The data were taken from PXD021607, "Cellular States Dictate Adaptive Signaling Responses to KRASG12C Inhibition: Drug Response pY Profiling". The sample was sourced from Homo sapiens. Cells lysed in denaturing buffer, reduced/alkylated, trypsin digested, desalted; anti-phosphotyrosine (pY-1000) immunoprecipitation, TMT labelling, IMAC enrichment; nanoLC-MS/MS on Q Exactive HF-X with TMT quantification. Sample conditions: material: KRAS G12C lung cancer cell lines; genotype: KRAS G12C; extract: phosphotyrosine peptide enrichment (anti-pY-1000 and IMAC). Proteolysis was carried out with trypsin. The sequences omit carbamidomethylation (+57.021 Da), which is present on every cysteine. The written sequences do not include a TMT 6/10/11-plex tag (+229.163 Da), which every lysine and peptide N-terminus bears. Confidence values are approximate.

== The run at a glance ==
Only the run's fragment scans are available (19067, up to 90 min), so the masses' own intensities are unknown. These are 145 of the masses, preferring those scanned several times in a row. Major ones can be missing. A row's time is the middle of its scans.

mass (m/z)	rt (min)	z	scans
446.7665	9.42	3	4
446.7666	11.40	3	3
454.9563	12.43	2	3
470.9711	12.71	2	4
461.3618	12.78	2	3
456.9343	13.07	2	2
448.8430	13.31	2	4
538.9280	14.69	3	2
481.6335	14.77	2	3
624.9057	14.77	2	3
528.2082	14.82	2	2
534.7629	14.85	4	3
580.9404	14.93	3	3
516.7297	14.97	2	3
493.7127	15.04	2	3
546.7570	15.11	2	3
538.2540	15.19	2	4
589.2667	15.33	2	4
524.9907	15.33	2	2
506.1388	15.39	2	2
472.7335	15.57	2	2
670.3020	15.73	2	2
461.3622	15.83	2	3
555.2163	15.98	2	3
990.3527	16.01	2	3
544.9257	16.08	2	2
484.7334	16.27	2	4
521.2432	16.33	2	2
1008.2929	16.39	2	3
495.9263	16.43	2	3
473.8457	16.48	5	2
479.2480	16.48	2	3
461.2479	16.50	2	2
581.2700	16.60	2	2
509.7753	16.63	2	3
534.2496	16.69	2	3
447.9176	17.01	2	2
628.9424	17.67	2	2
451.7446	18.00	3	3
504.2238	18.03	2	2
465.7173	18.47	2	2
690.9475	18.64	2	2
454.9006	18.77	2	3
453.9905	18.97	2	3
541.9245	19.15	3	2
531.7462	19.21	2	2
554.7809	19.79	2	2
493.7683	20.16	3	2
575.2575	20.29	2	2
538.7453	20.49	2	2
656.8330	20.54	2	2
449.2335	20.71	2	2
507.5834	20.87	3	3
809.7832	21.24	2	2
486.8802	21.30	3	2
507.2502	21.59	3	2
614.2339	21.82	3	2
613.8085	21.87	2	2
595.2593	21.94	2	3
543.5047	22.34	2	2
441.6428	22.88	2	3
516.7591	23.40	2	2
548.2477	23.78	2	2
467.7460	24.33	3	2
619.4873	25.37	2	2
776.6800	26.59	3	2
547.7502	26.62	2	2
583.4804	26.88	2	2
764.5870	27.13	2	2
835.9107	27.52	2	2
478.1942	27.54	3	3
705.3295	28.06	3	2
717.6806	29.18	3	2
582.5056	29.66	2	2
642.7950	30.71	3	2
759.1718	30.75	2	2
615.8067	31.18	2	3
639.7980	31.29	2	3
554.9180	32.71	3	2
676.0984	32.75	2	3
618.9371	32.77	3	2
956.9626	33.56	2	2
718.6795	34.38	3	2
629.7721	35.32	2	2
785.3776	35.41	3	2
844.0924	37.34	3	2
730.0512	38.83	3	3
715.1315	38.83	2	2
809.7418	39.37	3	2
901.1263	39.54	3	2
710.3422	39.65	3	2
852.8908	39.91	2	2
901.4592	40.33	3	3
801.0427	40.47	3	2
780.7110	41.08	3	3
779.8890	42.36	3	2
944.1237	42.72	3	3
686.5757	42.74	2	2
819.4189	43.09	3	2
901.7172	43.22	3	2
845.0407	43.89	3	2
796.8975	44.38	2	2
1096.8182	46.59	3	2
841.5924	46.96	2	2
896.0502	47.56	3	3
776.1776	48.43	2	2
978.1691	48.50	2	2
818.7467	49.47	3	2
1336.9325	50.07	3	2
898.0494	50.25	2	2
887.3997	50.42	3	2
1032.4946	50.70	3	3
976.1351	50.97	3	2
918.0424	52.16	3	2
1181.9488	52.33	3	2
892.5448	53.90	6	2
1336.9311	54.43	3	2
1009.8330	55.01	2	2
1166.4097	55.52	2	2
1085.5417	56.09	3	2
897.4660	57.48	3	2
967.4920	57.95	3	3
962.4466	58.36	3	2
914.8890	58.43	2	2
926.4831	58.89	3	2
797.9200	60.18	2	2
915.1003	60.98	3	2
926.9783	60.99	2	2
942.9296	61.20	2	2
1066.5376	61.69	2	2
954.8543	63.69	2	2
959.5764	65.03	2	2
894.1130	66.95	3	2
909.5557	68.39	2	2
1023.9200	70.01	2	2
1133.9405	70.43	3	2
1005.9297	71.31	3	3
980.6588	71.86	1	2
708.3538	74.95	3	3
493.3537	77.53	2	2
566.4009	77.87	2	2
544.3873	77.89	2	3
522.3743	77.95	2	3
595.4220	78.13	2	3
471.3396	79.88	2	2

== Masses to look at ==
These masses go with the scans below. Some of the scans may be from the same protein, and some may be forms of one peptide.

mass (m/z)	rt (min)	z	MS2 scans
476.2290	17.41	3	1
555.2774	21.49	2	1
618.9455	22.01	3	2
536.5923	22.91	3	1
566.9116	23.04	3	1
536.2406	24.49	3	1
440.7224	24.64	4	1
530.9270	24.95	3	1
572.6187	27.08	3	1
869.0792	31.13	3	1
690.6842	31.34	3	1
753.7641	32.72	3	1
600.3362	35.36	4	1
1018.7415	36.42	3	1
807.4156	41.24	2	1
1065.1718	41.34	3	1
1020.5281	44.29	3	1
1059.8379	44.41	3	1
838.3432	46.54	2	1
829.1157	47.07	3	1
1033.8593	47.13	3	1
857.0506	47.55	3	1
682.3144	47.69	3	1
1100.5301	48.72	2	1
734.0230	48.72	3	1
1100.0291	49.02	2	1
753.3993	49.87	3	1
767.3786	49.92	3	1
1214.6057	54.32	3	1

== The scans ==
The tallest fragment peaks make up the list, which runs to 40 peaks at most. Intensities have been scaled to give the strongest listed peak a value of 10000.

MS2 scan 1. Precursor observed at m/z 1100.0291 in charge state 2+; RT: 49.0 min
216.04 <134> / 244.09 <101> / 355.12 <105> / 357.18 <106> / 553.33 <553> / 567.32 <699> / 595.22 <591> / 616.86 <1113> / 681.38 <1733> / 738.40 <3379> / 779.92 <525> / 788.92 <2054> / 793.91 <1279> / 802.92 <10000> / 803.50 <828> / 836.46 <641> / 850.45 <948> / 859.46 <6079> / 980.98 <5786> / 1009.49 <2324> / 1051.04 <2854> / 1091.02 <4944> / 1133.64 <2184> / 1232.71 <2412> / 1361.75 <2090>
Top hit: SKESGWVENEIY(ph)GY (0.99)
Source protein: Layilin (LAYN, Q6UX15)
Peak annotations:
y4	595.22
b3	803.50
b6	1133.64
b7	1232.71
b7^2+	616.86
b8	1361.75
b8^2+	681.38
b9^2+	738.40
b10^2+	802.92
b11^2+	859.46
b12^2+	980.98
b13^2+	1009.49
b10-18^2+	793.91
b11-18^2+	850.45
precursor-98^2+	1051.04
precursor-18^2+	1091.02
internal EN	244.09
internal NEI	357.18
Imm-Y(ph)	216.04

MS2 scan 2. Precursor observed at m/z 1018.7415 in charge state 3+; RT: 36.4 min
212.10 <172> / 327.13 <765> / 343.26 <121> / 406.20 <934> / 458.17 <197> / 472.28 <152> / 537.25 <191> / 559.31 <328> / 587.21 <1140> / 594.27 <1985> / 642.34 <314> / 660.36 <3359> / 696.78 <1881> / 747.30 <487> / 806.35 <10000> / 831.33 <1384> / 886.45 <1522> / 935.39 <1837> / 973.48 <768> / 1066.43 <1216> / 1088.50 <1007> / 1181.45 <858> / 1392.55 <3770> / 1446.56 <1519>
Top hit: QNSTPESDY(ph)DNTPNDMEPDGMGSSR as its M+1 isotope (0.90); else QNSTPESDYDNT(ph)PNDMEPDGMGSSR as its M+1 isotope (0.05)
Positional isomers that this scan does not fully resolve.
Source protein: ARF GTPase-activating protein GIT2 (GIT2, Q14161)
Peak annotations (best match):
y4	406.20
y5	537.25
y6	594.27
y8	806.35
y9	935.39
y10	1066.43
y11	1181.45
y13	1392.55
y13^2+	696.78
y14^2+	747.30
b2	472.28
b3	559.31
b4	660.36
b6	886.45
b7	973.48
b8	1088.50
b10	1446.56
b4-18	642.34
internal PN	212.10
internal PND	327.13
internal PNDM	458.17
internal PNDME	587.21

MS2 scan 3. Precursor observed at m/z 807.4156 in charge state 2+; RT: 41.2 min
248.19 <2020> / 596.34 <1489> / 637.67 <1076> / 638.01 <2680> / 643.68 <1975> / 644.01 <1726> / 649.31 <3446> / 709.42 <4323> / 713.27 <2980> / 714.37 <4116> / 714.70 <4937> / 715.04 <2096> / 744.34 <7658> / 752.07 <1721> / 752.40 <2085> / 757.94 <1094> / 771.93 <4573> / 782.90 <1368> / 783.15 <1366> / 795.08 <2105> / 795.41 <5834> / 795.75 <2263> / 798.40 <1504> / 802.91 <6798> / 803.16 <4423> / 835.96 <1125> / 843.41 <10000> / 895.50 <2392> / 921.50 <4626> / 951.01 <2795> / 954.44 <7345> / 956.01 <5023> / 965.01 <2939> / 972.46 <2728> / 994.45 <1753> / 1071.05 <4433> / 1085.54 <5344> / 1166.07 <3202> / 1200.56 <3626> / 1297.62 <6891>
Top hit: SPDLEVY(ph)NVIR (0.99)
Source protein: Layilin (LAYN, Q6UX15)
Peak annotations:
y5	744.34
y6	843.41
y7	972.46
y8	1085.54
y9	1200.56
y10	1297.62
y10^2+	649.31
y7-18	954.44
precursor-18^2+	798.40

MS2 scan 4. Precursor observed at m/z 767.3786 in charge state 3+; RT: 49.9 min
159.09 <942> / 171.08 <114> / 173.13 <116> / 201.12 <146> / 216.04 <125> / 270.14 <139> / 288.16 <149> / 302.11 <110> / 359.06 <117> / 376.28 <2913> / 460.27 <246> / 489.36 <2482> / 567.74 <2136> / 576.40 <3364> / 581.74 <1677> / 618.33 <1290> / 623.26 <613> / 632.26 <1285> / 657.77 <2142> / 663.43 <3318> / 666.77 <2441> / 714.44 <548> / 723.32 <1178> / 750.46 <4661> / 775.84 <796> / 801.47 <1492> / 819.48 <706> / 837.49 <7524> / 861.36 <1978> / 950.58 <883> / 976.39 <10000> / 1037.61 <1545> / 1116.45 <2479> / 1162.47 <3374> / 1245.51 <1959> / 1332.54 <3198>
Top hit: TESAY(ph)DWTSLSSSSIK (0.99)
Source protein: Ras-associated and pleckstrin homology domains-containing protein 1 (RAPH1, Q70E73)
Peak annotations:
y1	376.28
y2	489.36
y3	576.40
y4	663.43
y5	750.46
y6	837.49
y7	950.58
y8	1037.61
b2	460.27
b4	618.33
b5	861.36
b6	976.39
b7	1162.47
y6-18	819.48
b8-18	1245.51
b9-18	1332.54
internal SL-28	173.13
internal SL	201.12
internal SLS-18	270.14
internal SLS	288.16
internal DW	302.11
internal Y(ph)D	359.06
Imm-W	159.09
Imm-Y(ph)	216.04

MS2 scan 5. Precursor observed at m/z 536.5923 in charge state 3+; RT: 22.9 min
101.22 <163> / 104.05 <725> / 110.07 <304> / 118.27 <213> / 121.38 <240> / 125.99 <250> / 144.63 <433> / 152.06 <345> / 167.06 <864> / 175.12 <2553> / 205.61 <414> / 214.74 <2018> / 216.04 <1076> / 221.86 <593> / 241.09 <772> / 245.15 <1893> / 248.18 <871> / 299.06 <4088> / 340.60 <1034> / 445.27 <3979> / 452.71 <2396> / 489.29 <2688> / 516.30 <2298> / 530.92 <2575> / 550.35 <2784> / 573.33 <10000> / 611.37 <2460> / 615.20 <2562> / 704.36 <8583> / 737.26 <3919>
Top hit: SQAGMTAY(ph)GTRR (0.85); else SQAGMT(ph)AYGTRR (0.10)
Positional isomers that this scan does not fully resolve.
Source protein: Calponin-3 (CNN3, Q15417)
Peak annotations (best match):
y1	175.12
y4	489.29
y4^2+	245.15
y7^2+	452.71
b2	445.27
b3	516.30
b4	573.33
b5	704.36
precursor-17^3+	530.92
Imm-M	104.05
Imm-Y(ph)	216.04

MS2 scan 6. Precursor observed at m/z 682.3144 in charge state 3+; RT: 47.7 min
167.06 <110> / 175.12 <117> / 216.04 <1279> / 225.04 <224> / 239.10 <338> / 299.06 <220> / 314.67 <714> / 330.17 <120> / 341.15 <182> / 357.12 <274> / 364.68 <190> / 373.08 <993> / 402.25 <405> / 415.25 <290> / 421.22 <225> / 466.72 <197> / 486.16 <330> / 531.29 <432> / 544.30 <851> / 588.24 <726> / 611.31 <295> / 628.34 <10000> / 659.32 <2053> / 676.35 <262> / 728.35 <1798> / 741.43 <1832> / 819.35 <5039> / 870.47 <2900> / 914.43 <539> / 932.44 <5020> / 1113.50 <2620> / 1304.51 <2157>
Top hit: NAEDCLY(ph)ELPENIR (0.99)
Source protein: Splicing factor C9orf78 (C9orf78, Q9NZ63)
Peak annotations:
y1	175.12
y3	402.25
y4	531.29
y5	628.34
y5^2+	314.67
y6	741.43
y7	870.47
y8	1113.50
b2	415.25
b3	544.30
b4	659.32
b5	819.35
b6	932.44
b8	1304.51
y5-17	611.31
b6-18	914.43
internal PEN	341.15
internal LY(ph)	357.12
internal Y(ph)E	373.08
internal LY(ph)E	486.16
Imm-Y(ph)	216.04

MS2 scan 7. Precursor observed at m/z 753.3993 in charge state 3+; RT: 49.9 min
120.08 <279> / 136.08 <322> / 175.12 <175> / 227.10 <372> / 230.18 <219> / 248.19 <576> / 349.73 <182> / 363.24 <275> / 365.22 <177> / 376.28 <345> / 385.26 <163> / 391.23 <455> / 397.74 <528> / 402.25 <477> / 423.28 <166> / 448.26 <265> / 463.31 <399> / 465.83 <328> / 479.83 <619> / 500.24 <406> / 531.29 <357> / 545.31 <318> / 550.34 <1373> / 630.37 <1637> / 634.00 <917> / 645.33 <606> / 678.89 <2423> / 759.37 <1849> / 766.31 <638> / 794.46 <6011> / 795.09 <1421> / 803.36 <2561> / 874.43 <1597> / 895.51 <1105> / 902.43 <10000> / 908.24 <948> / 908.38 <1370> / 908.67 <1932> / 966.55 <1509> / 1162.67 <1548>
Top hit: VSSGY(ph)VPPPVATPFSSK (0.99)
Source protein: Zyxin (ZYX, Q15942)
Peak annotations:
y1	376.28
y2	463.31
y3	550.34
y5	794.46
y5^2+	397.74
y6	895.51
y6^2+	448.26
y7	966.55
y9	1162.67
y10^2+	630.37
y11^2+	678.89
b5	803.36
b6	902.43
a6	874.43
internal PPVA	365.22
internal VPPP	391.23
Imm-F	120.08
Imm-Y	136.08

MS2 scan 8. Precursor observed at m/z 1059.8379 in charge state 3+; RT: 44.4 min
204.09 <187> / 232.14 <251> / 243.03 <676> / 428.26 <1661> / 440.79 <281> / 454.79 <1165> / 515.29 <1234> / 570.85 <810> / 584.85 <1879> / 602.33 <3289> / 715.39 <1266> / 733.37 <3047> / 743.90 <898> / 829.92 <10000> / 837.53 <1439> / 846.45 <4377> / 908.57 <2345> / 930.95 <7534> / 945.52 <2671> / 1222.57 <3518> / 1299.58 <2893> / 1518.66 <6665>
Top hit: SYKAPYTCGGDSDQY(ph)VLMSSPVGR as its M+1 isotope (0.99)
Source protein: Insulin receptor substrate 2 (IRS2, Q9Y4H2)
Peak annotations:
y2	232.14
y4	428.26
y5	515.29
y6	602.33
y7	733.37
y8	846.45
y9	945.52
y13	1518.66
b3	837.53
b4	908.57
b4^2+	454.79
b6^2+	584.85
b8^2+	715.39
b9^2+	743.90
b11^2+	829.92
b13^2+	930.95
b17^2+	1222.57
y11-17	1299.58

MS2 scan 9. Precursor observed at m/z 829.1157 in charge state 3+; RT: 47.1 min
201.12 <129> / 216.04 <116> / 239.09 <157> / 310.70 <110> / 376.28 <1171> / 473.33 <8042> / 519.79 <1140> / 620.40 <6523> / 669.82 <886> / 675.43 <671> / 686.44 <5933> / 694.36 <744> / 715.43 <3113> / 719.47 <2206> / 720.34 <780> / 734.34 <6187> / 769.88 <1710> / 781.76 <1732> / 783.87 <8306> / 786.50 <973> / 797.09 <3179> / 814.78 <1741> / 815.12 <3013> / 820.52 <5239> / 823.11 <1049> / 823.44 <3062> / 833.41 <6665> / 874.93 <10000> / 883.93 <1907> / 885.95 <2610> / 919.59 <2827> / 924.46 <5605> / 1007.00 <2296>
Top hit: ERVTPPEGY(ph)EVVTVFPK (0.99)
Source protein: PDZ and LIM domain protein 1 (PDLIM1, O00151)
Peak annotations:
y1	376.28
y2	473.33
y3	620.40
y3^2+	310.70
y4	719.47
y5	820.52
y6	919.59
y13^2+	885.95
b4	715.43
b7^2+	519.79
b9^2+	669.82
b10^2+	734.34
b11^2+	783.87
b12^2+	833.41
b13^2+	883.93
b15^2+	1007.00
b13-18^2+	874.93
b14-18^2+	924.46
precursor-18^3+	823.11
precursor-17^3+	823.44
internal VT	201.12
Imm-Y(ph)	216.04

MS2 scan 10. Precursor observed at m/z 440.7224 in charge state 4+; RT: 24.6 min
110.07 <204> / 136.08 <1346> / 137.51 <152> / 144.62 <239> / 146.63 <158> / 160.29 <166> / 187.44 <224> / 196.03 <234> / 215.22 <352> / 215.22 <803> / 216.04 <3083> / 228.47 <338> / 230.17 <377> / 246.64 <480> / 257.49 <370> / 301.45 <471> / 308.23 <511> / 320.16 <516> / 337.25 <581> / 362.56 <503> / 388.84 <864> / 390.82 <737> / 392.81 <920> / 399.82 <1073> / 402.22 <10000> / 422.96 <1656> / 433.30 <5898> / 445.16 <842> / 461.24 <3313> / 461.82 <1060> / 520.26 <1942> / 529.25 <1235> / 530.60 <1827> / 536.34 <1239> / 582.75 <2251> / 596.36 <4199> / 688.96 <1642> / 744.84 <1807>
Top hit: GDERPHY(ph)YGK (0.85)
Source protein: Choline transporter-like protein 2 (SLC44A2, Q8IWA5)
Peak annotations:
y2	433.30
y3	596.36
b2	402.22
b6^2+	461.24
b7^2+	582.75
b7^3+	388.84
internal ERPH	520.26
Imm-H	110.07
Imm-Y	136.08
Imm-Y(ph)	216.04
whole tag	230.17

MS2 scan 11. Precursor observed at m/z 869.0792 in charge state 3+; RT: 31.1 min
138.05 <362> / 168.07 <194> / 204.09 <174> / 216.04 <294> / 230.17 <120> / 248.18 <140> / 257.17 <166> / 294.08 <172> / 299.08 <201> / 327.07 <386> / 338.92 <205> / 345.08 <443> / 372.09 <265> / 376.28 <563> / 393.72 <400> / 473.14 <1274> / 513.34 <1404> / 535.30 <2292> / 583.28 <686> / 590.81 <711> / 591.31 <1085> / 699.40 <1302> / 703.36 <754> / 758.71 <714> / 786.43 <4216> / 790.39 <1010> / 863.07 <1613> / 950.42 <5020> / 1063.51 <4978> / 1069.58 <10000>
Top hit: AGSSGNSCITY(ph)QPSVSGEHK as its M+1 isotope (0.75); else AGSSGNSCIT(ph)YQPSVSGEHK as its M+1 isotope (0.15)
Positional isomers that this scan does not fully resolve.
Source protein: Phosphatidylinositol 4-phosphate 5-kinase type-1 alpha (PIP5K1A, Q99755)
Peak annotations (best match):
y2	513.34
y2^2+	257.17
y4	699.40
y5	786.43
y5^2+	393.72
y8	1069.58
y8^2+	535.30
b6	703.36
b7	790.39
b8	950.42
b9	1063.51
y9-17^2+	590.81
precursor-17^3+	863.07
internal TY(ph)-18	327.07
internal TY(ph)	345.08
internal Y(ph)Q	372.09
internal TY(ph)Q	473.14
Imm-Y(ph)	216.04
whole tag	230.17
y9-17^2+ isotope	591.31

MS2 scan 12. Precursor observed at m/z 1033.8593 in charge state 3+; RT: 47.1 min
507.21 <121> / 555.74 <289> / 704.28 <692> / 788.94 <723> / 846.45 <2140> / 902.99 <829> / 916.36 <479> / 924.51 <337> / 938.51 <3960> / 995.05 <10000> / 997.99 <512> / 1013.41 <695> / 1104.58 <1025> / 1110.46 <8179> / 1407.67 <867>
Top hit: SSSTGNLLDKDDLAIPPPDY(ph)GAASR as its M+1 isotope (0.90)
Source protein: BAR/IMD domain-containing adapter protein 2 (BAIAP2, Q9UQB8)
Peak annotations:
y6	704.28
y8	916.36
y9	1013.41
y9^2+	507.21
y10	1110.46
y10^2+	555.74
y13	1407.67
y16^2+	997.99
b9	1104.58
b11^2+	788.94
b12^2+	846.45
b13^2+	902.99
b14^2+	938.51
b15^2+	995.05

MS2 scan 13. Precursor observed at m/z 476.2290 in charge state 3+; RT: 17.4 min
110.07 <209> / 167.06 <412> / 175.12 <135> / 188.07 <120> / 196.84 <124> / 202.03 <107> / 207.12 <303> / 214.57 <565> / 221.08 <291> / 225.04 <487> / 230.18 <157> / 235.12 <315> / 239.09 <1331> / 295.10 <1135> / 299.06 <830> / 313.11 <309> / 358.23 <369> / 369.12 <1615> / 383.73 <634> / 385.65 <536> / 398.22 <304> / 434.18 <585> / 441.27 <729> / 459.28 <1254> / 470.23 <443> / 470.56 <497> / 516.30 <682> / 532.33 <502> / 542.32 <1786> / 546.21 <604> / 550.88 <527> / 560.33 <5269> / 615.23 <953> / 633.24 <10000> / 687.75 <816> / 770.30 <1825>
Top hit: QTTPHSQY(ph)R (0.99)
Source protein: Pleckstrin homology domain-containing family O member 1 (PLEKHO1, Q53GL0)
Peak annotations:
y1	175.12
y3	546.21
y4	633.24
y5	770.30
y5^2+	385.65
y6^2+	434.18
b1	358.23
b2	459.28
b3	560.33
y4-18	615.23
b2-18	441.27
b3-18	542.32
a3	532.33
precursor-18^3+	470.23
precursor-17^3+	470.56
internal PH-28	207.12
internal PH	235.12
Imm-H	110.07

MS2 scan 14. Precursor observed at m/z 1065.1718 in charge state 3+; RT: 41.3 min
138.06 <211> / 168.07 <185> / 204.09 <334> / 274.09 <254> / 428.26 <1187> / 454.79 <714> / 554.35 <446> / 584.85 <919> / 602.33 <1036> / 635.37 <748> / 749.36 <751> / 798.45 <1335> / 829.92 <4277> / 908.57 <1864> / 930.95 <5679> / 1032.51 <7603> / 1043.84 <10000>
Top hit: SYKAPYTCGGDSDQY(ph)VLM(ox)SSPVGR as its M+1 isotope (0.85)
Source protein: Insulin receptor substrate 2 (IRS2, Q9Y4H2)
Peak annotations:
y4	428.26
y6	602.33
y7	749.36
b4	908.57
b4^2+	454.79
b6^2+	584.85
b7^2+	635.37
b11^2+	829.92
b13^2+	930.95
y8-64	798.45

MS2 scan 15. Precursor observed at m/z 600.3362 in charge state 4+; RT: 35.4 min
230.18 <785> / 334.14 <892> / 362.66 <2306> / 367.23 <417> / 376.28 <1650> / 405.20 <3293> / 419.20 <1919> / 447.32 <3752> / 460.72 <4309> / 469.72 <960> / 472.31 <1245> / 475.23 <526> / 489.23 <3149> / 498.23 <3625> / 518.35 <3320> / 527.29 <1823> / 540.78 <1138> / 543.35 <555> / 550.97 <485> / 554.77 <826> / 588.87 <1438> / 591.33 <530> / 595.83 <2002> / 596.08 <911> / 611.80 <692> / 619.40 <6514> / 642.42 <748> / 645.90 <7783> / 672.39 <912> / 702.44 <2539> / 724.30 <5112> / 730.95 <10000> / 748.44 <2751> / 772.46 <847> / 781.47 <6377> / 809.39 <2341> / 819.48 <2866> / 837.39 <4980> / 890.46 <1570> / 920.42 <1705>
Top hit: HY(ph)GGLTGLNKAETAAK (0.99)
Source protein: Phosphoglycerate mutase 2 (PGAM2, P15259) (or a close relative)
Peak annotations:
y1	376.28
y2	447.32
y3	518.35
y4	619.40
y5	748.44
y6	819.48
y7^2+	588.87
y8^2+	645.90
y9^2+	702.44
y10^2+	730.95
y11^2+	781.47
b1	367.23
b3^2+	334.14
b4	724.30
b4^2+	362.66
b5	837.39
b5^2+	419.20
b6^2+	469.72
b7^2+	498.23
b8^2+	554.77
b9^2+	611.80
b10^3+	527.29
b11^3+	550.97
b12^2+	890.46
y11-18^2+	772.46
b6-18	920.42
b6-18^2+	460.72
b7-18^2+	489.23
a5	809.39
precursor-18^4+	595.83
precursor-17^4+	596.08
internal NK	472.31
internal NKA	543.35
internal GLNK	642.42
internal NKAE	672.39

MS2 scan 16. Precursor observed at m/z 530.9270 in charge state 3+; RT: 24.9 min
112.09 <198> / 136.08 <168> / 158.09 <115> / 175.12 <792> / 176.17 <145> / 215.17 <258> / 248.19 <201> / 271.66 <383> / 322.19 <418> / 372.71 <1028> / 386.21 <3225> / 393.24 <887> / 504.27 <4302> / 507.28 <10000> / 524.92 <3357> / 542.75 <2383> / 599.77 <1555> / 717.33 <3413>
Top hit: YNPY(ph)TTRPNR (0.98)
Source protein: Nuclear RNA export factor 1 (NXF1, Q9UBU9)
Peak annotations:
y1	175.12
y3	386.21
y4^2+	271.66
y5^2+	322.19
y6^2+	372.71
y8^2+	542.75
y9^2+	599.77
b2	507.28
y1-17	158.09
precursor-18^3+	524.92
Imm-R-17	112.09
Imm-Y	136.08

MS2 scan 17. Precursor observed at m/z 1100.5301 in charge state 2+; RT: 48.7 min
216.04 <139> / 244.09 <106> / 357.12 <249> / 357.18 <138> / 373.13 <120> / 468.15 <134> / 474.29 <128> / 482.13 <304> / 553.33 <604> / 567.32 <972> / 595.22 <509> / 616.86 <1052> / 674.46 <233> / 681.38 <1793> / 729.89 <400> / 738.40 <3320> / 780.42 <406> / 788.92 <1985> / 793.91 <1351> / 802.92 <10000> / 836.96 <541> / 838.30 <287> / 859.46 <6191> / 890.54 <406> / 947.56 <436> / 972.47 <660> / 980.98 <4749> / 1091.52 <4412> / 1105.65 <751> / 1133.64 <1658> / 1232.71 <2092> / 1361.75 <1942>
Top hit: SKESGWVENEIY(ph)GY as its M+1 isotope (0.95)
Source protein: Layilin (LAYN, Q6UX15)
Peak annotations:
y3	482.13
y4	595.22
y6	838.30
b2	674.46
b4	890.54
b5	947.56
b6	1133.64
b7	1232.71
b7^2+	616.86
b8	1361.75
b8^2+	681.38
b9^2+	738.40
b10^2+	802.92
b11^2+	859.46
b12^2+	980.98
b9-17^2+	729.89
b10-18^2+	793.91
b12-17^2+	972.47
a6	1105.65
precursor-17^2+	1091.52
internal EN	244.09
internal IY(ph)	357.12
internal NEI	357.18
internal ENE	373.13
Imm-Y(ph)	216.04

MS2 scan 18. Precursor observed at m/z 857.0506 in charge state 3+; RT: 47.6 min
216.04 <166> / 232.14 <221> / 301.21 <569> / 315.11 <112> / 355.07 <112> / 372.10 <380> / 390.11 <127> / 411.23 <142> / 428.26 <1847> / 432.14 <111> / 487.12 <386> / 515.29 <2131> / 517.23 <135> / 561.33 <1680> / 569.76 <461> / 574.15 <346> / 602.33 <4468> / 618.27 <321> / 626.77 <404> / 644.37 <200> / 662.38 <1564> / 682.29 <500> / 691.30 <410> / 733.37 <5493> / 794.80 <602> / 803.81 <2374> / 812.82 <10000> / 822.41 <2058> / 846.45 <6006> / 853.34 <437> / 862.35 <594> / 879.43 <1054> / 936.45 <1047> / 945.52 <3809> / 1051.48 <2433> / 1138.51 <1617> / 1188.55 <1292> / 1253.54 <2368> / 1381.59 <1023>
Top hit: APYTCGGDSDQY(ph)VLMSSPVGR (0.99)
Source protein: Insulin receptor substrate 2 (IRS2, Q9Y4H2)
Peak annotations:
y2	232.14
y4	428.26
y5	515.29
y6	602.33
y7	733.37
y8	846.45
y9	945.52
y10	1188.55
b3	561.33
b4	662.38
b5	822.41
b6	879.43
b7	936.45
b8	1051.48
b9	1138.51
b10	1253.54
b11	1381.59
y4-17	411.23
b4-18	644.37
internal QY(ph)	372.10
internal CGGD	390.11
internal DQY(ph)	487.12
internal SDQY(ph)	574.15
Imm-Y(ph)	216.04

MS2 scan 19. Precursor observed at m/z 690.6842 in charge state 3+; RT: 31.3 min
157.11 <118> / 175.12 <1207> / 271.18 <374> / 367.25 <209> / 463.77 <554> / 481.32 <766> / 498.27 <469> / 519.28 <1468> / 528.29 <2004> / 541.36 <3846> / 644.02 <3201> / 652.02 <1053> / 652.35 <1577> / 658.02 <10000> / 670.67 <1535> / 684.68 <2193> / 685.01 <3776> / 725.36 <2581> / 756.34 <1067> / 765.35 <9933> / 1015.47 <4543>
Top hit: ISY(ph)VQDENRDPIRR (0.90)
Source protein: Inner centromere protein (INCENP, Q9NQS7)
Peak annotations:
y1	175.12
y4	541.36
y4^2+	271.18
y7^2+	463.77
y8^2+	528.29
b6	1015.47
b10^2+	765.35
y1-18	157.11
y8-18^2+	519.28
b10-18^2+	756.34
precursor-98^3+	658.02
precursor-18^3+	684.68
precursor-17^3+	685.01
internal PIR	367.25

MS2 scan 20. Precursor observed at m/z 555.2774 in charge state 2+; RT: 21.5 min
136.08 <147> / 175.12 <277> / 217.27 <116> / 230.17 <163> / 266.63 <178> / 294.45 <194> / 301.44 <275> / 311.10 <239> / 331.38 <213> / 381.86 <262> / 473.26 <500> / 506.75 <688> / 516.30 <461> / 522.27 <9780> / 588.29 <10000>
Top hit: QDDPSYR (0.45)
Source protein: Catenin beta-1 (CTNNB1, P35222), if the peptide is right
Peak annotations:
y1	175.12
y4	522.27
b2	473.26
b3	588.29
Imm-Y	136.08
whole tag	230.17

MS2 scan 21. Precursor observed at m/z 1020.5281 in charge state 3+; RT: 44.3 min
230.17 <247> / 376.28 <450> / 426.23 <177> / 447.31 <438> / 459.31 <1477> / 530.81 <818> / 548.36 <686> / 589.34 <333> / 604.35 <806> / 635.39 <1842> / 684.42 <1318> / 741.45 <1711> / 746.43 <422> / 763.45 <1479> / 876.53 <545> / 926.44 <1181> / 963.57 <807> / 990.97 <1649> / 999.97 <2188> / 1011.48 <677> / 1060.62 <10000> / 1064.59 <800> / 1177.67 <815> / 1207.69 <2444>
Top hit: TILDQIFVWEQNLEQFQM(ox)DLFR as its M+1 isotope (0.40); else DTLTNINNQSFNNFMLRIGM(ox)NK (0.10)
The evidence is split between these peptides.
Source protein: Rho guanine nucleotide exchange factor TIAM1 (TIAM1, Q13009), if the peptide is right
Peak annotations (best match):
y15^2+	999.97
b7	1060.62
y15-18^2+	990.97
whole tag	230.17

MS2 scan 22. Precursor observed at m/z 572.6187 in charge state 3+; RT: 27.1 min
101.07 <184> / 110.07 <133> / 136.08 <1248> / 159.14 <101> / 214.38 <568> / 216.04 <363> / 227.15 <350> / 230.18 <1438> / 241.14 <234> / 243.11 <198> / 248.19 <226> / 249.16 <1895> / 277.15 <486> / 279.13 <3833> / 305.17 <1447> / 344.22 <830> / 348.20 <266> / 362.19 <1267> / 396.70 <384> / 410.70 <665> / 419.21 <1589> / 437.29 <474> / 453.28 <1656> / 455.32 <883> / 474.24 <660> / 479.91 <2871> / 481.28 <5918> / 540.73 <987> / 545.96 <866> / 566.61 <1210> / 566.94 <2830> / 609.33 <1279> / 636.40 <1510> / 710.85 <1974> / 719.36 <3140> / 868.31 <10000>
Top hit: GGHQNNY(ph)KPY (0.98)
Source protein: Isoform 3 of Heterogeneous nuclear ribonucleoprotein A/B (HNRNPAB, Q99729-3) (or a close relative)
Peak annotations:
y2	279.13
y3	636.40
b2	344.22
b3	481.28
b3^2+	241.14
b4	609.33
b4^2+	305.17
b5^2+	362.19
b6^2+	419.21
b7^2+	540.73
b8^2+	719.36
b6-17^2+	410.70
b8-17^2+	710.85
a3	453.28
precursor-18^3+	566.61
precursor-17^3+	566.94
internal QN	243.11
internal KP	455.32
Imm-Q	101.07
Imm-H	110.07
Imm-Y	136.08
Imm-Y(ph)	216.04

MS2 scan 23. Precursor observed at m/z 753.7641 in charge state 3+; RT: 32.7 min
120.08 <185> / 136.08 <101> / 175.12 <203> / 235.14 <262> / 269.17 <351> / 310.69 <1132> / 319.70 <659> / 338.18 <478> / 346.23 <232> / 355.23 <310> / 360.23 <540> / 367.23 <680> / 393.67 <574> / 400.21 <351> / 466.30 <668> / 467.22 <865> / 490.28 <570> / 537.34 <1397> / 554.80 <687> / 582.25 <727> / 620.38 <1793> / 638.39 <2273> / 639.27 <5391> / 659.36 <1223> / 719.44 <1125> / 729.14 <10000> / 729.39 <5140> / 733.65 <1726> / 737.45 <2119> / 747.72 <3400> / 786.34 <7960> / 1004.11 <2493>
Top hit: HVATEYQENKAPGK (0.55)
Source protein: Chromosome-associated kinesin KIF4A (KIF4A, O95239), if the peptide is right
Peak annotations:
b1	367.23
b2	466.30
b3	537.34
b3^2+	269.17
b4	638.39
b4^2+	319.70
b4-18	620.38
b4-18^2+	310.69
Imm-Y	136.08

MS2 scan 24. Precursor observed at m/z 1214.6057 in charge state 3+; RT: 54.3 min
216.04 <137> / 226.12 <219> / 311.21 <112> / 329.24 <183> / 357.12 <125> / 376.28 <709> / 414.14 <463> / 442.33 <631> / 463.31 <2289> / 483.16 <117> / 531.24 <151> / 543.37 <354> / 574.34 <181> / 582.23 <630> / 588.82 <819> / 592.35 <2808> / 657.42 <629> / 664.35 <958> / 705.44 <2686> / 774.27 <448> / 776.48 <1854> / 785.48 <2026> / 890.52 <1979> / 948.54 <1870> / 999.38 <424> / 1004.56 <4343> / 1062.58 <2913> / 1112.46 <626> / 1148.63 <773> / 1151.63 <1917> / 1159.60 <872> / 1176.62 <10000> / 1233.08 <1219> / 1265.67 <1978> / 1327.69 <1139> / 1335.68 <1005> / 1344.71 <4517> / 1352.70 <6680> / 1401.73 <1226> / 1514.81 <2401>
Top hit: VITNQYNNPAGLY(ph)SSENISNFNNALESK as its M+2 isotope (0.55); else VITNQYNNPAGLYS(ph)SENISNFNNALESK as its M+2 isotope (0.20); else VITNQYNNPAGLYSS(ph)ENISNFNNALESK as its M+2 isotope (0.20)
Positional isomers that this scan does not fully resolve.
Source protein: PDZ and LIM domain protein 1 (PDLIM1, O00151)
Peak annotations (best match):
y1	376.28
y2	463.31
y3	592.35
y4	705.44
y5	776.48
y6	890.52
y7	1004.56
y8	1151.63
y9	1265.67
y10	1352.70
b1	329.24
b2	442.33
b3	543.37
b4	657.42
b5	785.48
b6	948.54
b7	1062.58
b8	1176.62
b10	1344.71
b11	1401.73
b12	1514.81
y3-18	574.34
y10-17	1335.68
b8-17	1159.60
b10-17	1327.69
a8	1148.63
internal PAG	226.12
internal LY(ph)	357.12
internal GLY(ph)	414.14
internal PAGLY(ph)	582.23
Imm-Y(ph)	216.04

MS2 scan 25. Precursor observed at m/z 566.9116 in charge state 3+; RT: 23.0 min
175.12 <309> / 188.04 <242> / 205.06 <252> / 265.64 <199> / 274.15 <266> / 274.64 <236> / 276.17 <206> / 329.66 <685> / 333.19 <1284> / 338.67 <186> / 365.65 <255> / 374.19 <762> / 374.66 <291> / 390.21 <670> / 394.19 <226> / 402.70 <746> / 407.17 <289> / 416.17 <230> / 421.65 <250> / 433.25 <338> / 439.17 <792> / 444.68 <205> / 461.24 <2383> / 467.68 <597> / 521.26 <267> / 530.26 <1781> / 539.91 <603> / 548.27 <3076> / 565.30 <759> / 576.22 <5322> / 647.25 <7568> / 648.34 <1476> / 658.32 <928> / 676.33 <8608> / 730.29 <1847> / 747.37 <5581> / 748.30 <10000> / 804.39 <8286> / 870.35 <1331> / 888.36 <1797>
Top hit: CASQAGM(ox)TAY(ph)GTR (0.99)
Source protein: Calponin-3 (CNN3, Q15417)
Peak annotations:
y1	175.12
y2	276.17
y3	333.19
y4	576.22
y5	647.25
y6	748.30
y6^2+	374.66
b1	390.21
b2	461.24
b3	548.27
b4	676.33
b5	747.37
b6	804.39
y6-18	730.29
y6-18^2+	365.65
y7-18^2+	439.17
y8-64	888.36
y8-18^2+	467.68
b3-18	530.26
b4-18	658.32
a2	433.25
a4	648.34
internal GM(ox)	205.06

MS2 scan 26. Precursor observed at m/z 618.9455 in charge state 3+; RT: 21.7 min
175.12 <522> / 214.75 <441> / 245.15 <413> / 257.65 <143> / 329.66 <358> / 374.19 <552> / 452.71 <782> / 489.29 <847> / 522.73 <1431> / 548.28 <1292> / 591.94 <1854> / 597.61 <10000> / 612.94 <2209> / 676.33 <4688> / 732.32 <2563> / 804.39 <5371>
Compared with scan 25, this peptide measures about 156.10 Da heavier. The peaks in common include scan 25's b3, b4, b6 and y1. Moved by the same mass, divided by the ion's charge: that scan's y3 to 489.29 (y4 here), y4 to 732.32 (y5 here), y6^2+ to 452.71 (y7^2+ here).
Top hit: CASQAGM(ox)TAY(ph)GTRR (0.65)
Source protein: Calponin-3 (CNN3, Q15417), if the peptide is right
Peak annotations:
y1	175.12
y4	489.29
y4^2+	245.15
y5	732.32
y7^2+	452.71
b3	548.28
b4	676.33
b6	804.39
precursor-64^3+	597.61
precursor-18^3+	612.94

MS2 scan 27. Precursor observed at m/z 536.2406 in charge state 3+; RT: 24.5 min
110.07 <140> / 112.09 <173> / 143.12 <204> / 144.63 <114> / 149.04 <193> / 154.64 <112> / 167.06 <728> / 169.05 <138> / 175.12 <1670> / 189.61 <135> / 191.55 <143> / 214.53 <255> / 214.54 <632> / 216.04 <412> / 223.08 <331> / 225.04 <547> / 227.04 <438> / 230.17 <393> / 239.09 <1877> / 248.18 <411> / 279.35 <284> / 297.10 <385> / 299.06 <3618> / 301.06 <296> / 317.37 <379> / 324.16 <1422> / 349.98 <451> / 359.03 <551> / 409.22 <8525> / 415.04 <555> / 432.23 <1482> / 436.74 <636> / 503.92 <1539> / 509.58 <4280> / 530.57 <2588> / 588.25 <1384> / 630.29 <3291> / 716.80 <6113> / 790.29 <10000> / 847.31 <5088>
Top hit: SDY(ph)DGIGSRGDR (0.90)
Source protein: ATP-dependent RNA helicase DDX3X (DDX3X, O00571)
Peak annotations:
y1	175.12
y6^2+	324.16
y8^2+	409.22
y10^2+	588.25
b2	432.23
b4	790.29
b5	847.31
b11^2+	716.80
y6-17	630.29
precursor-17^3+	530.57
Imm-R-17	112.09
Imm-Y(ph)	216.04
whole tag	230.17

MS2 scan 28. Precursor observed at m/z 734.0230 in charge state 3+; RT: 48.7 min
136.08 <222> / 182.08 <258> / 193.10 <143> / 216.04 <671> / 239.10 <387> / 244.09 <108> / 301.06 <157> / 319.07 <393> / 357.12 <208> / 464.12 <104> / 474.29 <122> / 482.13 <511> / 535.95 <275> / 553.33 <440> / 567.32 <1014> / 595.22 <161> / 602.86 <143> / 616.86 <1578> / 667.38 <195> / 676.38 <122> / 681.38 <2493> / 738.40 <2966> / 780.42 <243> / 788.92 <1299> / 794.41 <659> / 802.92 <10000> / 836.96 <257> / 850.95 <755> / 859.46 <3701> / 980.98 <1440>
Top hit: SKESGWVENEIY(ph)GY as its M+1 isotope (0.95)
Source protein: Layilin (LAYN, Q6UX15)
Peak annotations:
y1	182.08
y2	239.10
y3	482.13
y4	595.22
b5^2+	474.29
b6^2+	567.32
b7^2+	616.86
b8^2+	681.38
b9^2+	738.40
b10^2+	802.92
b11^2+	859.46
b12^2+	980.98
y3-18	464.12
b10-17^2+	794.41
b11-17^2+	850.95
internal EN	244.09
internal Y(ph)G	301.06
internal IY(ph)	357.12
Imm-Y	136.08
Imm-Y(ph)	216.04

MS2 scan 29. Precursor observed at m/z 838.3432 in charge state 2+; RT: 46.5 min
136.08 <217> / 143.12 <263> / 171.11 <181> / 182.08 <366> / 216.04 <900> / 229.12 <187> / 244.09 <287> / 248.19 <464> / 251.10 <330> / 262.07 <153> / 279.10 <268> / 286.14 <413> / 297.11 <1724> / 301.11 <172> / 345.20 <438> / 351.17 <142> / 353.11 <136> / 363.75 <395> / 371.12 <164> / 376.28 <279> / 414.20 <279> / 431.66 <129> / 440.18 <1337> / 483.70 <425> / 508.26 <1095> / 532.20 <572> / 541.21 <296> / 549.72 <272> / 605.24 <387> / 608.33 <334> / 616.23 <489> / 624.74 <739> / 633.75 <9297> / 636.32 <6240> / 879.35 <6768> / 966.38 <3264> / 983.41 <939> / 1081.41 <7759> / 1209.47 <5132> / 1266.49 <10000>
Top hit: DYQY(ph)SDQGIDY (0.99)
Source protein: Calponin-3 (CNN3, Q15417)
Peak annotations:
y1	182.08
y2	297.11
b2	508.26
b3	636.32
b4	879.35
b5	966.38
b6	1081.41
b7	1209.47
b8	1266.49
y2-18	279.10
a3	608.33
internal GI-28	143.12
internal GI	171.11
internal ID	229.12
internal DQ	244.09
internal GID	286.14
internal DQG	301.11
internal DQGI	414.20
Imm-Y	136.08
Imm-Y(ph)	216.04

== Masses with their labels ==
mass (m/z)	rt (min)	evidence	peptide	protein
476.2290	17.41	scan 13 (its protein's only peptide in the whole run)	QTTPHSQY(ph)R	PLEKHO1 (rests on one peptide)
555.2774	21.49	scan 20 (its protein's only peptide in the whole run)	QDDPSYR (only a guess)	CTNNB1, if the peptide is right (rests on one peptide)
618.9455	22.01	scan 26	CASQAGM(ox)TAY(ph)GTRR (uncertain)	CNN3, if the peptide is right
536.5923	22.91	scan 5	SQAGMTAY(ph)GTRR (site uncertain)	CNN3
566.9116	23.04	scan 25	CASQAGM(ox)TAY(ph)GTR	CNN3
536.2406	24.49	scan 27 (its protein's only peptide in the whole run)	SDY(ph)DGIGSRGDR	DDX3X (rests on one peptide)
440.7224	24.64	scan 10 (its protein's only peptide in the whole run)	GDERPHY(ph)YGK	SLC44A2 (rests on one peptide)
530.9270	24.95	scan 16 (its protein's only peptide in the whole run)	YNPY(ph)TTRPNR	NXF1 (rests on one peptide)
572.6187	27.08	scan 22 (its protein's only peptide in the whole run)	GGHQNNY(ph)KPY	HNRNPAB (or a close relative) (rests on one peptide)
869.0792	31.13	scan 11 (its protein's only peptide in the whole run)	AGSSGNSCITY(ph)QPSVSGEHK as its M+1 isotope (site uncertain)	PIP5K1A (rests on one peptide)
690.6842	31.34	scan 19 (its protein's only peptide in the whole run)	ISY(ph)VQDENRDPIRR	INCENP (rests on one peptide)
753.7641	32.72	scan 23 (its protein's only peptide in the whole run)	HVATEYQENKAPGK (uncertain)	KIF4A, if the peptide is right (rests on one peptide)
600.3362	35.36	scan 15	HY(ph)GGLTGLNKAETAAK	PGAM2 (or a close relative)
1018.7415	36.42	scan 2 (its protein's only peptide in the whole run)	QNSTPESDY(ph)DNTPNDMEPDGMGSSR as its M+1 isotope (site uncertain)	GIT2 (rests on one peptide)
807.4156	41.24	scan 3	SPDLEVY(ph)NVIR	LAYN
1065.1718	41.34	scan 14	SYKAPYTCGGDSDQY(ph)VLM(ox)SSPVGR as its M+1 isotope	IRS2
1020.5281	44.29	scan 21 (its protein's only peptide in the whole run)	TILDQIFVWEQNLEQFQM(ox)DLFR as its M+1 isotope (only a guess)	TIAM1, if the peptide is right (rests on one peptide)
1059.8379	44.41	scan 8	SYKAPYTCGGDSDQY(ph)VLMSSPVGR as its M+1 isotope	IRS2
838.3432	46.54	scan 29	DYQY(ph)SDQGIDY	CNN3
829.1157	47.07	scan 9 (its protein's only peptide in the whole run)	ERVTPPEGY(ph)EVVTVFPK	PDLIM1 (rests on one peptide)
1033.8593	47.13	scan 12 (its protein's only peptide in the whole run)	SSSTGNLLDKDDLAIPPPDY(ph)GAASR as its M+1 isotope	BAIAP2 (rests on one peptide)
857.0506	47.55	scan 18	APYTCGGDSDQY(ph)VLMSSPVGR	IRS2
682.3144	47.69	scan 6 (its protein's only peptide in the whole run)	NAEDCLY(ph)ELPENIR	C9orf78 (rests on one peptide)
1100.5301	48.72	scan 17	SKESGWVENEIY(ph)GY as its M+1 isotope	LAYN
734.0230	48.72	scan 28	SKESGWVENEIY(ph)GY as its M+1 isotope	LAYN
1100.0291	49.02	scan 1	SKESGWVENEIY(ph)GY	LAYN
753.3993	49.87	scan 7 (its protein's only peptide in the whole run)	VSSGY(ph)VPPPVATPFSSK	ZYX (rests on one peptide)
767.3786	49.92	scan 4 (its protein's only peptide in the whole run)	TESAY(ph)DWTSLSSSSIK	RAPH1 (rests on one peptide)
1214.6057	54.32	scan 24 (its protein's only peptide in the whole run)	VITNQYNNPAGLY(ph)SSENISNFNNALESK as its M+2 isotope (site uncertain)	PDLIM1 (rests on one peptide)

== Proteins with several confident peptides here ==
- Scans 1, 3, 17 and 28: 2 peptides of Layilin (LAYN, Q6UX15). These scans cover residues 286-296 and 369-382 of its 382 residues.
- Scans 5, 25 and 29: 3 peptides of Calponin-3 (CNN3, Q15417). These scans cover residues 173-186 and 319-329 of its 329 residues. Scan 26 may belong here too.
- Scans 8, 14 and 18: 2 peptides of Insulin receptor substrate 2 (IRS2, Q9Y4H2). These scans cover residues 809-832 of its 1338 residues.
- Scans 9 and 24: 2 peptides of PDZ and LIM domain protein 1 (PDLIM1, O00151). These scans cover residues 139-166 and 313-329 of its 329 residues.